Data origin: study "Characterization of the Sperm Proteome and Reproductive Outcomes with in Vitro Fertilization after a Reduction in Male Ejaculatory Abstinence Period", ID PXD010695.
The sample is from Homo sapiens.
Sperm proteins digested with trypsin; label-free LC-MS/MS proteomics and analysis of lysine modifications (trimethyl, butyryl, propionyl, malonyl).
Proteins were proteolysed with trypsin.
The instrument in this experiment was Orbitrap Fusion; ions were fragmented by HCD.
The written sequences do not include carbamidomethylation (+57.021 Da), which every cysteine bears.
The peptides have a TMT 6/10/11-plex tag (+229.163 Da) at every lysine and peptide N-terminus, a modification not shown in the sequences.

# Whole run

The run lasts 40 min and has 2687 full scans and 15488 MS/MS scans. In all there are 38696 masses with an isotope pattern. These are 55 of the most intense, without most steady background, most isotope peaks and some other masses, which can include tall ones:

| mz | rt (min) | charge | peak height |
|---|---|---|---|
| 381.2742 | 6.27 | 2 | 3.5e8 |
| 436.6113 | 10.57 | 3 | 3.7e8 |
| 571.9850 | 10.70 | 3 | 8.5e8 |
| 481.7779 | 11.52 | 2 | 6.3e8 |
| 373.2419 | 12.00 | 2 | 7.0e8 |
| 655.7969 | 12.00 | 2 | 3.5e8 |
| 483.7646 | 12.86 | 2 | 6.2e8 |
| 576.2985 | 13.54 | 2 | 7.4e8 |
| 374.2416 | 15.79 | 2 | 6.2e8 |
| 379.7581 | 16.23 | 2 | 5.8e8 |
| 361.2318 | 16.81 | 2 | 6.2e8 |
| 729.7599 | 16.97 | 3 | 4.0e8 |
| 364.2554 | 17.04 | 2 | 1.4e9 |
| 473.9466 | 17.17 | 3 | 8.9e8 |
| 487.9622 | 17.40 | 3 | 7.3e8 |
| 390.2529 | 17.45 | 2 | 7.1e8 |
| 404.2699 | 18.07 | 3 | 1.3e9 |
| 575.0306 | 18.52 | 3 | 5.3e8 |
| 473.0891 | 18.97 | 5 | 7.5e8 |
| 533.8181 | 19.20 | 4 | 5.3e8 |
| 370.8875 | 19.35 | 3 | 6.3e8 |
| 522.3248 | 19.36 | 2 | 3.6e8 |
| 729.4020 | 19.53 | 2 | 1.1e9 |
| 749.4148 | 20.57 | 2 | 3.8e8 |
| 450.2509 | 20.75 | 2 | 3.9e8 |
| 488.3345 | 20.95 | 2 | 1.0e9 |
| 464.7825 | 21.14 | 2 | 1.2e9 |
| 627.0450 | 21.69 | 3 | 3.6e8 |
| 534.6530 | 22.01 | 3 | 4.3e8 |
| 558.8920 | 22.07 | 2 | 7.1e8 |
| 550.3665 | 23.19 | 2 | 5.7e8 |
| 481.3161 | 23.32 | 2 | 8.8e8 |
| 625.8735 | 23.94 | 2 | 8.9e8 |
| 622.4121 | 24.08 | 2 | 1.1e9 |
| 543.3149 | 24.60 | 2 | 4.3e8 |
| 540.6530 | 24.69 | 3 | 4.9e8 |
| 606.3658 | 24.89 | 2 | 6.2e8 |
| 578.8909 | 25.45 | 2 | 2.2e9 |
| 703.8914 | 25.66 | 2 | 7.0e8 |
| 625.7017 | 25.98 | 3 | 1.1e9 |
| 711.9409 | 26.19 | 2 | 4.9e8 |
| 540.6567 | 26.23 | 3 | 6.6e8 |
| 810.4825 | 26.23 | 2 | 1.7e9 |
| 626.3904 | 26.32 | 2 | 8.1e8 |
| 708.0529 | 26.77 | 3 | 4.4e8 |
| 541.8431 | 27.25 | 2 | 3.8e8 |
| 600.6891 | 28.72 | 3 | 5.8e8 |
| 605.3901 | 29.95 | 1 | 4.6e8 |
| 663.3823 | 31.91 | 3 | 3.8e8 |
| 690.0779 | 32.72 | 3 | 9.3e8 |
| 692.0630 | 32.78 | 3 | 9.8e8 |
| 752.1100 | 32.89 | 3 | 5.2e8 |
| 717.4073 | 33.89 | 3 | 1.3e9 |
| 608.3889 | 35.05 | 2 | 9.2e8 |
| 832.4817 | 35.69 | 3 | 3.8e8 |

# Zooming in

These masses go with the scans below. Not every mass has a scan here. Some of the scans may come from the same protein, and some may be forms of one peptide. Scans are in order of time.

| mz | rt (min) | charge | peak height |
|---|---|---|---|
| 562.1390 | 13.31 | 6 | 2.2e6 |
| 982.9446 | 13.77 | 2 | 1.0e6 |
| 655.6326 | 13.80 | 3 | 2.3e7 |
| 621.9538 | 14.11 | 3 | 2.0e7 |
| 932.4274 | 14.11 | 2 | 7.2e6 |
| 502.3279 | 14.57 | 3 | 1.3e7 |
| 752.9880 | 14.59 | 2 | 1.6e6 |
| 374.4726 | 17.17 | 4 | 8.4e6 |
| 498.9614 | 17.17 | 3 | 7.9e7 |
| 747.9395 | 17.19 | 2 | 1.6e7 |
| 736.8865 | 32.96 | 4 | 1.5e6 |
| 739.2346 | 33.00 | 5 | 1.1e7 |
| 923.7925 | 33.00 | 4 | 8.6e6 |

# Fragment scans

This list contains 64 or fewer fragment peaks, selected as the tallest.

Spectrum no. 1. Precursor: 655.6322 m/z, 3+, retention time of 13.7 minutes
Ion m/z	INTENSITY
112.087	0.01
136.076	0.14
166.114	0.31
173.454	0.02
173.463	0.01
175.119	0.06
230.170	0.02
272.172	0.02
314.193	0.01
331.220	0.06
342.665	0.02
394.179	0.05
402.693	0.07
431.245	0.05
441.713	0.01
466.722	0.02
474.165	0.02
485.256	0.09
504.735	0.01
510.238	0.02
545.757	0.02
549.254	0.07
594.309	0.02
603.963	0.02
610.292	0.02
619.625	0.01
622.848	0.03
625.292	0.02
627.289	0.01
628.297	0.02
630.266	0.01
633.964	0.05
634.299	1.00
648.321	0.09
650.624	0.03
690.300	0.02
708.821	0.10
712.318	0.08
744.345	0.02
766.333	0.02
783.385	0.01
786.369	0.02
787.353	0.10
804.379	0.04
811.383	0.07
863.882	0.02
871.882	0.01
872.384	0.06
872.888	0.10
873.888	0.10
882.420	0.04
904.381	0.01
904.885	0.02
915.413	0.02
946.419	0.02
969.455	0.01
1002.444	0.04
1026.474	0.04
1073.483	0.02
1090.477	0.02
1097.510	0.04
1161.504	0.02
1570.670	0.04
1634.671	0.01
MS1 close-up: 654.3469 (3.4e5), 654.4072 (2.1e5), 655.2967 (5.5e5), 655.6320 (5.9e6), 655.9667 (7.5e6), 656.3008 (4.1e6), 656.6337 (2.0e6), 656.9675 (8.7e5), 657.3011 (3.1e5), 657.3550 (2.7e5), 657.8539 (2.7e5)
Peak annotations:
- 175.119: y1
- 331.220: y2
- 166.114: y2^2
- 804.379: y6
- 402.693: y6^2
- 466.722: y8^2
- 510.238: y9^2
- 545.757: y10^2
- 627.289: y11^2
- 708.821: y12^2
- 766.333: y13^2
- 549.254: b3
- 712.318: b4
- 946.419: b6
- 1090.477: b8
- 1161.504: b9
- 1634.671: b13
- 314.193: y2-NH3
- 690.300: y5-NH3
- 786.369: y6-H2O
- 787.353: y6-NH3
- 394.179: y6-NH3^2
- 915.413: y8-NH3
- 1002.444: y9-NH3
- 1073.483: y10-NH3
- 485.256: b3-CH4SO
- 648.321: b4-CH4SO
- 811.383: b5-CH4SO
- 882.420: b6-CH4SO
- 969.455: b7-CH4SO
- 1026.474: b8-CH4SO
- 1097.510: b9-CH4SO
- 1570.670: b13-CH4SO
- 634.299: precursor-CH4SO^3
- 474.165: int PCTD
- 630.266: int PCTDR
- 112.087: imm(R-NH3)
- 136.076: imm(Y)
- 230.170: intact tag
Candidate: GM(ox)DYYASGAPCTDRR
Assignment confidence: 99%
Protein: Sperm microtubule inner protein 6 (SPMIP6, Q8NCR6)

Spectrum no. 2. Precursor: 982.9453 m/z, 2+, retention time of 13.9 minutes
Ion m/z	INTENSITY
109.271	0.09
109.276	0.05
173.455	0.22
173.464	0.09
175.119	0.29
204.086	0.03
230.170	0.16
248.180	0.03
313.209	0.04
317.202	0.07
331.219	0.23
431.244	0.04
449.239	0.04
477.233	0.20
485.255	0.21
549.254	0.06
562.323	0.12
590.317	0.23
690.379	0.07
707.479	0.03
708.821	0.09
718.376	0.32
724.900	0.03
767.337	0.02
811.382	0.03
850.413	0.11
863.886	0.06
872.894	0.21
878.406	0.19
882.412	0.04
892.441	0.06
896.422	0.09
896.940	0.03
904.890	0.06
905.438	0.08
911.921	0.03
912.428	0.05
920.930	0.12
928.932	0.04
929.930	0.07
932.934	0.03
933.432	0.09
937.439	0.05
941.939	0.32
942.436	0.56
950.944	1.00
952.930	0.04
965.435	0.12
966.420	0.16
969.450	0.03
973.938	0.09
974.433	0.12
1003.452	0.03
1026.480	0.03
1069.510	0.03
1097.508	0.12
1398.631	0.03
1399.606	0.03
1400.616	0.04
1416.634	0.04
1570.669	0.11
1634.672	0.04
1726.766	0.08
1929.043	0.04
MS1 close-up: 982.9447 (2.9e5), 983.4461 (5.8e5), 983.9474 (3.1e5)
Same neutral mass as scan 1, at another charge and at about the same time. Shared peaks include that scan's b3, b13, y1, y2 and y12^2.
Peak annotations:
- 175.119: y1
- 331.219: y2
- 1416.634: y12
- 708.821: y12^2
- 549.254: b3
- 1634.672: b13
- 313.209: y2-H2O
- 1398.631: y12-H2O
- 1399.606: y12-NH3
- 485.255: b3-CH4SO
- 811.382: b5-CH4SO
- 969.450: b7-CH4SO
- 1026.480: b8-CH4SO
- 1097.508: b9-CH4SO
- 1570.669: b13-CH4SO
- 1726.766: b14-CH4SO
- 950.944: precursor-CH4SO^2
- 973.938: precursor-H2O^2
- 974.433: precursor-NH3^2
- 230.170: intact tag
- 1400.616: y12-NH3 iso1
Candidate: GM(ox)DYYASGAPCTDRR
Assignment confidence: 60%
Protein: Sperm microtubule inner protein 6 (SPMIP6, Q8NCR6), if the peptide is right

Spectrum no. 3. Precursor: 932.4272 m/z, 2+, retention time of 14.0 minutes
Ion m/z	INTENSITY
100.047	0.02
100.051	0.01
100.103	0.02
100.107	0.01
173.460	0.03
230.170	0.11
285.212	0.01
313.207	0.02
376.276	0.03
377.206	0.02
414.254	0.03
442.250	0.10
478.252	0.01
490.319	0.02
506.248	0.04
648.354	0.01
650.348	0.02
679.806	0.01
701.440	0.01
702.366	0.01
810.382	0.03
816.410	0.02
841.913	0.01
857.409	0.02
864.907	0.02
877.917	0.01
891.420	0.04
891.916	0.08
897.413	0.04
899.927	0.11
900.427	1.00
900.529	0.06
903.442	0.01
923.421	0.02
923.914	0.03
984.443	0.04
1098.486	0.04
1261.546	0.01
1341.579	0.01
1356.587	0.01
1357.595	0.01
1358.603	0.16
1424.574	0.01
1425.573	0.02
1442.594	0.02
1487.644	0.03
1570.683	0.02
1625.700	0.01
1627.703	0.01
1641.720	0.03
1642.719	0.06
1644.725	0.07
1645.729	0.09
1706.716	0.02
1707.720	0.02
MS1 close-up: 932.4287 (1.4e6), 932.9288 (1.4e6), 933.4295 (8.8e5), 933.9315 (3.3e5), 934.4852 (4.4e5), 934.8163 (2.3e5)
Peak annotations:
- 376.276: y1
- 490.319: y2
- 650.348: y3
- 810.382: y4
- 897.413: y5
- 984.443: y6
- 1098.486: y7
- 1261.546: y8
- 1358.603: y9
- 679.806: y9^2
- 1487.644: y10
- 377.206: b1
- 506.248: b2
- 1341.579: y9-NH3
- 442.250: b2-CH4SO
- 702.366: b4-CH4SO
- 816.410: b5-CH4SO
- 903.442: b6-CH4SO
- 1424.574: b10-CH4SO
- 478.252: a2
- 900.427: precursor-CH4SO^2
- 923.421: precursor-H2O^2
- 923.914: precursor-NH3^2
- 230.170: intact tag
- 1425.573: b10-CH4SO iso1
Candidate: M(ox)EPYNSSCCNK
Assignment confidence: 99%
Protein: Sperm microtubule inner protein 6 (SPMIP6, Q8NCR6)

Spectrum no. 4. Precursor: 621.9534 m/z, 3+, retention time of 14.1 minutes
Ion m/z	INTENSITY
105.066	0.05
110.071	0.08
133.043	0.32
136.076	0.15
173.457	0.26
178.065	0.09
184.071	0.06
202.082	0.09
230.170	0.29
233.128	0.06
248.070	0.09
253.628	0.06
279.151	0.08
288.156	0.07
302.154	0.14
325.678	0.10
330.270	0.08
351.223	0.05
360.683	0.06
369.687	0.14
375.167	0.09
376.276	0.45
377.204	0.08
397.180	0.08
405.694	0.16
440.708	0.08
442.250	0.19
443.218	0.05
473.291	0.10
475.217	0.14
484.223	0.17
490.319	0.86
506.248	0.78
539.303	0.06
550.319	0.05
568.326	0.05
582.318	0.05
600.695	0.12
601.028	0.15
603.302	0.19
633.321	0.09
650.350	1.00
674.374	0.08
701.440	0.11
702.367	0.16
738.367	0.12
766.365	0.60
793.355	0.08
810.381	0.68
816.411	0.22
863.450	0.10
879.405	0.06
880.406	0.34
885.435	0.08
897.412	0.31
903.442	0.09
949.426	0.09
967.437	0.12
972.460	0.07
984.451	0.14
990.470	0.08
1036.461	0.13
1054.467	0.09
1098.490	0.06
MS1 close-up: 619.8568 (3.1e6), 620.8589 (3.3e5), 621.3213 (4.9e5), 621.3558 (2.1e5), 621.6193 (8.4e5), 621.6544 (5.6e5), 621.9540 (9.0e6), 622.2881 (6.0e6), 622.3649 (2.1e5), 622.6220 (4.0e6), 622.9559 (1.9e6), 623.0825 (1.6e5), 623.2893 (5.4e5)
Same neutral mass as scan 3, at another charge and at about the same time. Shared peaks include scan 3's b2, y1, y2, y3, y4, y5, y6 and y7.
Peak annotations:
- 376.276: y1
- 490.319: y2
- 650.350: y3
- 325.678: y3^2
- 810.381: y4
- 405.694: y4^2
- 897.412: y5
- 984.451: y6
- 1098.490: y7
- 377.204: b1
- 506.248: b2
- 603.302: b3
- 766.365: b4
- 880.406: b5
- 967.437: b6
- 1054.467: b7
- 473.291: y2-NH3
- 633.321: y3-NH3
- 793.355: y4-NH3
- 397.180: y4-NH3^2
- 879.405: y5-H2O
- 442.250: b2-CH4SO
- 539.303: b3-CH4SO
- 702.367: b4-CH4SO
- 816.411: b5-CH4SO
- 903.442: b6-CH4SO
- 949.426: b6-H2O
- 990.470: b7-CH4SO
- 1036.461: b7-H2O
- 738.367: a4
- 184.071: int NS-H2O
- 202.082: int NS
- 248.070: int SC
- 375.167: int PYN
- 133.043: imm(C(cam))
- 136.076: imm(Y)
- 230.170: intact tag
Candidate: M(ox)EPYNSSCCNK
Assignment confidence: 99%
Protein: Sperm microtubule inner protein 6 (SPMIP6, Q8NCR6)

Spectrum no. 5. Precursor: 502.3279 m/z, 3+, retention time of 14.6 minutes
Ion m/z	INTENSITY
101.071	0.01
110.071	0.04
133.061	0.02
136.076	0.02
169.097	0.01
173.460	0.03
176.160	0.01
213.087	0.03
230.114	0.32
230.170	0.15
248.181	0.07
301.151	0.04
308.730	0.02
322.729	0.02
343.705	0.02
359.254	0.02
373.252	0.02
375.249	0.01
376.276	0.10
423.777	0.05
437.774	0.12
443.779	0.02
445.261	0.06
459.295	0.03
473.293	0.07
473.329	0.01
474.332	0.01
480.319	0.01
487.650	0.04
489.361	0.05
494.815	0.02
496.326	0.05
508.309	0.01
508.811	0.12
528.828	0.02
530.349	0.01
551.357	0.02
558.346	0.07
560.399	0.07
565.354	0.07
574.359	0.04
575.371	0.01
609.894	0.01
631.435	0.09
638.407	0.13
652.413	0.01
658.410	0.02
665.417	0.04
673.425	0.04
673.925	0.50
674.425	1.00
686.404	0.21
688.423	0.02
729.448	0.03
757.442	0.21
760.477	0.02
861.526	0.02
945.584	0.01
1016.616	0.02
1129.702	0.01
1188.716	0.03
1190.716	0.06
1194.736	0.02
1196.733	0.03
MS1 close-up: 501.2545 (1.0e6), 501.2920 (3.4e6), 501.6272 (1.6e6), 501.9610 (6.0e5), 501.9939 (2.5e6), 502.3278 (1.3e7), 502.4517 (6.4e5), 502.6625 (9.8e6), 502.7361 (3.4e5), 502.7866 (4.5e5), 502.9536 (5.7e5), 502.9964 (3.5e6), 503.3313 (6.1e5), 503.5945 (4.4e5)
Peak annotations:
- 376.276: y1
- 489.361: y2
- 560.399: y3
- 631.435: y4
- 760.477: y5
- 861.526: y6
- 609.894: y7^2
- 322.729: b2^2
- 373.252: b3^2
- 437.774: b4^2
- 945.584: b5
- 473.293: b5^2
- 1016.616: b6
- 508.811: b6^2
- 1129.702: b7
- 565.354: b7^2
- 496.326: precursor-H2O^3
- 230.170: intact tag
Candidate: GKTEAAIK
Assignment confidence: 99%
Protein: Protein Niban 1 (NIBAN1, Q9BZQ8)

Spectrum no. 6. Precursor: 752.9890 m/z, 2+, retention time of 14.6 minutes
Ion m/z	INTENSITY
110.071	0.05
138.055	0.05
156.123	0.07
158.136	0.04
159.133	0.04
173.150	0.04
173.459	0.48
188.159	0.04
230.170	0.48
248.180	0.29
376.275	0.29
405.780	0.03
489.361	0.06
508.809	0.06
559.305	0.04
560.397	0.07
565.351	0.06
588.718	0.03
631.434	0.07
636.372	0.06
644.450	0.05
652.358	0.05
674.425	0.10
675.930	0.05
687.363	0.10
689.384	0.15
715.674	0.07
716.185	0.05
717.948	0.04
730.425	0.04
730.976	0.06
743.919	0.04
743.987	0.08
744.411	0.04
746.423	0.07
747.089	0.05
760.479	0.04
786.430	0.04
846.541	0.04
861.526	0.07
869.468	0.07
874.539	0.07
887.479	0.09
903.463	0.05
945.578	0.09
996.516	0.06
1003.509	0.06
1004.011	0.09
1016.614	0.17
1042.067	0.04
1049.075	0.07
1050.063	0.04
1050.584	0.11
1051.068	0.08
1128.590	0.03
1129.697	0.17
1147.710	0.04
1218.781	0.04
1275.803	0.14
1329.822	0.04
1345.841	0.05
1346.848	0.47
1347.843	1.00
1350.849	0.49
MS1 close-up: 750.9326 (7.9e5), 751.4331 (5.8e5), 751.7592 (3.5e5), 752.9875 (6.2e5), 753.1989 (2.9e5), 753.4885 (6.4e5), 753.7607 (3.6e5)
Same neutral mass as scan 5, in a different charge state and at about the same time. Recurring here: that scan's b7, b7^2, y1, y2, y3, y4, y5 and y6.
Peak annotations:
- 376.275: y1
- 489.361: y2
- 560.397: y3
- 631.434: y4
- 760.479: y5
- 861.526: y6
- 1218.781: y7
- 644.450: b2
- 874.539: b4
- 945.578: b5
- 1016.614: b6
- 508.809: b6^2
- 1129.697: b7
- 565.351: b7^2
- 846.541: a4
- 743.987: precursor-H2O^2
- 230.170: intact tag
Candidate: GKTEAAIK
Assignment confidence: 99%
Protein: Protein Niban 1 (NIBAN1, Q9BZQ8)

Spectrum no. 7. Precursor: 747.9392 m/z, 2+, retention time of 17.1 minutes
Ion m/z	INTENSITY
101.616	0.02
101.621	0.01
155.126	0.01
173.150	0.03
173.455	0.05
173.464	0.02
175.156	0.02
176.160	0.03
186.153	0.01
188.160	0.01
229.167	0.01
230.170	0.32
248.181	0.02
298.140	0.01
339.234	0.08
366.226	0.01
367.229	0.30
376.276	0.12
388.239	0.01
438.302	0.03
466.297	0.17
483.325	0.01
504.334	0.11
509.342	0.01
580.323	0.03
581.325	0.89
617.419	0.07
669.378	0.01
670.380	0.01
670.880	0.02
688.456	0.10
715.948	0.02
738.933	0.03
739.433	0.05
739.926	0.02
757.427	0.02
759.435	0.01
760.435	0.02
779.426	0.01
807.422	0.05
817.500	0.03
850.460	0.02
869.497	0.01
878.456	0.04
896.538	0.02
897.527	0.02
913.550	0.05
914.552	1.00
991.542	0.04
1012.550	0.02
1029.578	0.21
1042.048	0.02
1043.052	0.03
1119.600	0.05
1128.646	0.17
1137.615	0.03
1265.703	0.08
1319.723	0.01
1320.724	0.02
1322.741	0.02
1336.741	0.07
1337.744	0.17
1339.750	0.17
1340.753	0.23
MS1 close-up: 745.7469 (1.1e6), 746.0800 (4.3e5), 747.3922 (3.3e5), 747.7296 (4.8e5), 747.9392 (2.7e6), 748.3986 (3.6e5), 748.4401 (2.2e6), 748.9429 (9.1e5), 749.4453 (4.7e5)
Peak annotations:
- 376.276: y1
- 504.334: y2
- 617.419: y3
- 688.456: y4
- 817.500: y5
- 914.552: y6
- 1029.578: y7
- 1128.646: y8
- 367.229: b1
- 466.297: b2
- 581.325: b3
- 807.422: b5
- 878.456: b6
- 991.542: b7
- 1119.600: b8
- 896.538: y6-H2O
- 897.527: y6-NH3
- 1012.550: y7-NH3
- 339.234: a1
- 438.302: a2
- 779.426: a5
- 850.460: a6
- 738.933: precursor-H2O^2
- 298.140: int PEA
- 230.170: intact tag
- 739.433: precursor-H2O^2 iso1
Candidate: HVDPEALQK
Assignment confidence: 99%
Protein: Sperm microtubule inner protein 6 (SPMIP6, Q8NCR6)

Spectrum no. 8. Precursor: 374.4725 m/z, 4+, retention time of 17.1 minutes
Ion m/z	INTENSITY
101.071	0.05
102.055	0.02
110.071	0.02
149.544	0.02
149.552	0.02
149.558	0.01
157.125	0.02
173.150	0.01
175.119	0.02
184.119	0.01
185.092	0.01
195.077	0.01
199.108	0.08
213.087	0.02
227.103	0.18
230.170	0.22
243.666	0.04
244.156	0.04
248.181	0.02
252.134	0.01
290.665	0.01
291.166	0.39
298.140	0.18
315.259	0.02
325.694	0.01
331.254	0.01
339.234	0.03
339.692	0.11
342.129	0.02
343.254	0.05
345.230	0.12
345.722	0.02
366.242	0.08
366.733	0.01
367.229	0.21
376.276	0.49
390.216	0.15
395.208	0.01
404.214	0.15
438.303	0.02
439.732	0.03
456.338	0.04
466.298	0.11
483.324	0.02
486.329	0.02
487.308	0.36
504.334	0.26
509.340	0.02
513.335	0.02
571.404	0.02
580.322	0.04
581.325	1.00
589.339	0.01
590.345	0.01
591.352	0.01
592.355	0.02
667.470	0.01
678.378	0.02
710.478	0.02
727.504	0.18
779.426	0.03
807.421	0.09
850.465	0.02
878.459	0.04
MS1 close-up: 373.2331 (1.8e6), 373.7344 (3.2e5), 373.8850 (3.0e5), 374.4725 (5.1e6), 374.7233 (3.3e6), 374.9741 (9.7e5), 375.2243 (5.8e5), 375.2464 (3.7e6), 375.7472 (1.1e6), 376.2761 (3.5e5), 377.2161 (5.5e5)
The same neutral mass as scan 7, at another charge and at about the same time. Shared peaks include that scan's b1, b2, b3, b5, b6, y1 and y2.
Peak annotations:
- 376.276: y1
- 504.334: y2
- 367.229: b1
- 184.119: b1^2
- 466.298: b2
- 581.325: b3
- 291.166: b3^2
- 678.378: b4
- 339.692: b4^2
- 807.421: b5
- 404.214: b5^2
- 878.459: b6
- 439.732: b6^2
- 487.308: y2-NH3
- 244.156: y2-NH3^2
- 395.208: b5-H2O^2
- 339.234: a1
- 438.303: a2
- 779.426: a5
- 850.465: a6
- 185.092: int DP-CO
- 199.108: int PE-CO
- 213.087: int DP
- 227.103: int PE
- 298.140: int PEA
- 342.129: int DPE
- 101.071: imm(Q)
- 102.055: imm(E)
- 110.071: imm(H)
- 230.170: intact tag
Candidate: HVDPEALQK
Assignment confidence: 99%
Protein: Sperm microtubule inner protein 6 (SPMIP6, Q8NCR6)

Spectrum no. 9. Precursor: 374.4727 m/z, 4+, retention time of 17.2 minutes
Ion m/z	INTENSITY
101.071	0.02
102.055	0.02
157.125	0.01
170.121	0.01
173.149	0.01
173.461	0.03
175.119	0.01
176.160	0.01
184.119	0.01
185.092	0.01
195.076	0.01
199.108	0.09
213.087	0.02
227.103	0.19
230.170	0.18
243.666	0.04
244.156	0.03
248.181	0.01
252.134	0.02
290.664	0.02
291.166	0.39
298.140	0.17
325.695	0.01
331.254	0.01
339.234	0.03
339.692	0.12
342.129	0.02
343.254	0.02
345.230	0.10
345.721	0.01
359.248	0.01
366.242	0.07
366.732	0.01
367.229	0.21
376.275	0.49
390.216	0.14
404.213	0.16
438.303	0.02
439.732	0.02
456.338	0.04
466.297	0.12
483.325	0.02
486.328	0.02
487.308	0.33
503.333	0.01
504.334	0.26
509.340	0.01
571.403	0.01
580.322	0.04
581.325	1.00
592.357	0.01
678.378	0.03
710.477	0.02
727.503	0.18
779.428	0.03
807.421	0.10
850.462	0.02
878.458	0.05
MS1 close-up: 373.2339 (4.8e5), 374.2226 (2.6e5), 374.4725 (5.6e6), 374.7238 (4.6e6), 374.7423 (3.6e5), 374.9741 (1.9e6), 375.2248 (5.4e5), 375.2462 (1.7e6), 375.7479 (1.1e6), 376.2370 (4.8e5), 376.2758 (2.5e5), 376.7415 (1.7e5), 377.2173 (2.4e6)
The same precursor as scan 8 and at about the same time. The peaks in common include scan 8's b4, b4^2, b5, b5^2, b6, b6^2, y1 and y2.
Peak annotations:
- 376.275: y1
- 504.334: y2
- 367.229: b1
- 184.119: b1^2
- 466.297: b2
- 581.325: b3
- 291.166: b3^2
- 678.378: b4
- 339.692: b4^2
- 807.421: b5
- 404.213: b5^2
- 878.458: b6
- 439.732: b6^2
- 359.248: y1-NH3
- 487.308: y2-NH3
- 244.156: y2-NH3^2
- 339.234: a1
- 438.303: a2
- 779.428: a5
- 850.462: a6
- 185.092: int DP-CO
- 199.108: int PE-CO
- 213.087: int DP
- 227.103: int PE
- 298.140: int PEA
- 342.129: int DPE
- 101.071: imm(Q)
- 102.055: imm(E)
- 230.170: intact tag
Candidate: HVDPEALQK
Assignment confidence: 99%
Protein: Sperm microtubule inner protein 6 (SPMIP6, Q8NCR6)

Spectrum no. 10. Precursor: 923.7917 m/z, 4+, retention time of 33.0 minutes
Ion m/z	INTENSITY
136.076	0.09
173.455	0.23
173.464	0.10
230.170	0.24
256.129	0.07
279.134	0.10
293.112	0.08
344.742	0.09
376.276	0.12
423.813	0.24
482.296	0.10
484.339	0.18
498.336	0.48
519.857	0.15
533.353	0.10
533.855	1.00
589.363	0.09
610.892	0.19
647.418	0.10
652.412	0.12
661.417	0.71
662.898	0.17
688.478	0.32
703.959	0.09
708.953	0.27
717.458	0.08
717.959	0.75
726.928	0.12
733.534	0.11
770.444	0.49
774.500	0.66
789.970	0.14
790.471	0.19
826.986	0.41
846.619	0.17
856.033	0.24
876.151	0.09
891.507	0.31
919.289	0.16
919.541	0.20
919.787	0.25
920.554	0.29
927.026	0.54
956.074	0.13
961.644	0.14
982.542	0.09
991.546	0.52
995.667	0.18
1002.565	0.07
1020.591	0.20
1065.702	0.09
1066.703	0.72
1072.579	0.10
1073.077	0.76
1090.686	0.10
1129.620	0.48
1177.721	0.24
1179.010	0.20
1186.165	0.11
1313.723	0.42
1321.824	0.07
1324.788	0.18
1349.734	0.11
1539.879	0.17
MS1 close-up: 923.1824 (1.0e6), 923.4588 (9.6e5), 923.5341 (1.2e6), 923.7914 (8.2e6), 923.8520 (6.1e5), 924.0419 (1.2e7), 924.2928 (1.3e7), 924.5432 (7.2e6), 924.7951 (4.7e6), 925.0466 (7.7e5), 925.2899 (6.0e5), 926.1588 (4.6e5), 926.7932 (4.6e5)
Peak annotations:
- 376.276: y1
- 733.534: y2
- 846.619: y3
- 423.813: y3^2
- 961.644: y4
- 1090.686: y5
- 1177.721: y6
- 589.363: y6^2
- 1324.788: y7
- 662.898: y7^2
- 726.928: y8^2
- 1539.879: y9
- 770.444: y9^2
- 826.986: y10^2
- 891.507: y11^2
- 927.026: y12^2
- 991.546: y13^2
- 1073.077: y14^2
- 1129.620: y15^2
- 1186.165: y16^2
- 1313.723: y19^2
- 876.151: y19^3
- 688.478: b2
- 344.742: b2^2
- 995.667: b5
- 498.336: b5^2
- 1066.703: b6
- 533.855: b6^2
- 610.892: b8^2
- 1321.824: b9
- 661.417: b9^2
- 717.959: b10^2
- 774.500: b11^2
- 856.033: b12^2
- 920.554: b13^2
- 956.074: b14^2
- 1020.591: b15^2
- 982.542: y13-H2O^2
- 652.412: b9-H2O^2
- 708.953: b10-H2O^2
- 919.289: precursor-H2O^4
- 919.541: precursor-NH3^4
- 256.129: int PGT
- 293.112: int YE
- 482.296: int PGTIL
- 136.076: imm(Y)
- 230.170: intact tag
- 919.787: precursor-NH3^4 iso1
Candidate: TKPPLAPGTILYEAELSQFSEDIKK
Assignment confidence: 99%
Protein: Protein Niban 1 (NIBAN1, Q9BZQ8)

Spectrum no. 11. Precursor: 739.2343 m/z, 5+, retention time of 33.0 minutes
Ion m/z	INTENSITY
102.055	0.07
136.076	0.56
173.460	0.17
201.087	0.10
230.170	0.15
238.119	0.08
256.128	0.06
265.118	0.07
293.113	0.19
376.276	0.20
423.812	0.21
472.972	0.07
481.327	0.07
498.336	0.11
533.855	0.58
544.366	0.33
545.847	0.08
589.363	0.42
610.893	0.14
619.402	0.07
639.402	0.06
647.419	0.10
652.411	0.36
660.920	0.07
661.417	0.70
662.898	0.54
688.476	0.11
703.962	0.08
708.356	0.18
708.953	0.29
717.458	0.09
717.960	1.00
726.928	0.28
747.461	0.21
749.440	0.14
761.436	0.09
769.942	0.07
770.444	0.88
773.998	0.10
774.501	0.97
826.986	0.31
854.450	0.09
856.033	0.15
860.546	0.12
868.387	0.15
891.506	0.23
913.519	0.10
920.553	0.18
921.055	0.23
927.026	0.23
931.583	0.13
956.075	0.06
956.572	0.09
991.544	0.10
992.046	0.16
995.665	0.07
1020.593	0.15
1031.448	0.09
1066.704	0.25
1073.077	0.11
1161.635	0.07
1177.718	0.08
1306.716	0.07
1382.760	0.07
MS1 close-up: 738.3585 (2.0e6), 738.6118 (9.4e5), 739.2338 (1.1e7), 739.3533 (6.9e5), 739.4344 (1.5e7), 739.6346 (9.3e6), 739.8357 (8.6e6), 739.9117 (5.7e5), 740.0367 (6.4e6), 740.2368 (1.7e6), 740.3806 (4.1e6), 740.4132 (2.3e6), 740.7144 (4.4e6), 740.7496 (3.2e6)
Same neutral mass as scan 10, at another charge and at about the same time. Shared peaks include that scan's y7^2, y8^2, y9^2, y10^2, y11^2, y12^2, y13^2 and y14^2.
Peak annotations:
- 376.276: y1
- 423.812: y3^2
- 481.327: y4^2
- 545.847: y5^2
- 1177.718: y6
- 589.363: y6^2
- 662.898: y7^2
- 726.928: y8^2
- 770.444: y9^2
- 826.986: y10^2
- 891.506: y11^2
- 927.026: y12^2
- 991.544: y13^2
- 1073.077: y14^2
- 688.476: b2
- 995.665: b5
- 498.336: b5^2
- 1066.704: b6
- 533.855: b6^2
- 610.893: b8^2
- 661.417: b9^2
- 717.960: b10^2
- 774.501: b11^2
- 856.033: b12^2
- 920.553: b13^2
- 956.075: b14^2
- 1020.593: b15^2
- 761.436: y9-H2O^2
- 652.411: b9-H2O^2
- 708.953: b10-H2O^2
- 201.087: int EA
- 238.119: int PGT-H2O
- 256.128: int PGT
- 265.118: int YE-CO
- 293.113: int YE
- 102.055: imm(E)
- 136.076: imm(Y)
- 230.170: intact tag
- 921.055: b13^2 iso1
- 956.572: b14^2 iso1
- 992.046: y13^2 iso1
Candidate: TKPPLAPGTILYEAELSQFSEDIKK
Assignment confidence: 99%
Protein: Protein Niban 1 (NIBAN1, Q9BZQ8)

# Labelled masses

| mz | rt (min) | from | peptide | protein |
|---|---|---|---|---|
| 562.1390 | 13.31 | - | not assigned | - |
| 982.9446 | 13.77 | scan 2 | GM(ox)DYYASGAPCTDRR (uncertain) | SPMIP6, if the peptide is right |
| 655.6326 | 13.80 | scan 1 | GM(ox)DYYASGAPCTDRR | SPMIP6 |
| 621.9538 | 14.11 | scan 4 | M(ox)EPYNSSCCNK | SPMIP6 |
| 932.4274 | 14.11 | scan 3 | M(ox)EPYNSSCCNK | SPMIP6 |
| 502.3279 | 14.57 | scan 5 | GKTEAAIK | NIBAN1 |
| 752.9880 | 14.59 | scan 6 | GKTEAAIK | NIBAN1 |
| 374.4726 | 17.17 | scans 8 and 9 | HVDPEALQK | SPMIP6 |
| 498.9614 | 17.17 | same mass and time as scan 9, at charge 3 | HVDPEALQK | SPMIP6 |
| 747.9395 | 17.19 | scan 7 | HVDPEALQK | SPMIP6 |
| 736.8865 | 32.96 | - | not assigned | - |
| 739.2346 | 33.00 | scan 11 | TKPPLAPGTILYEAELSQFSEDIKK | NIBAN1 |
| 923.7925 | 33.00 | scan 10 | TKPPLAPGTILYEAELSQFSEDIKK | NIBAN1 |

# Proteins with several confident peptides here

- Scans 1, 3, 4, 7, 8 and 9: 3 peptides of Sperm microtubule inner protein 6 (SPMIP6, Q8NCR6). These scans cover residues 54-62, 112-122 and 210-224 of its 262 residues. Scan 2 may belong here too.
- Scans 5, 6, 10 and 11: 2 peptides of Protein Niban 1 (NIBAN1, Q9BZQ8). These scans cover residues 19-26 and 61-85 of its 928 residues.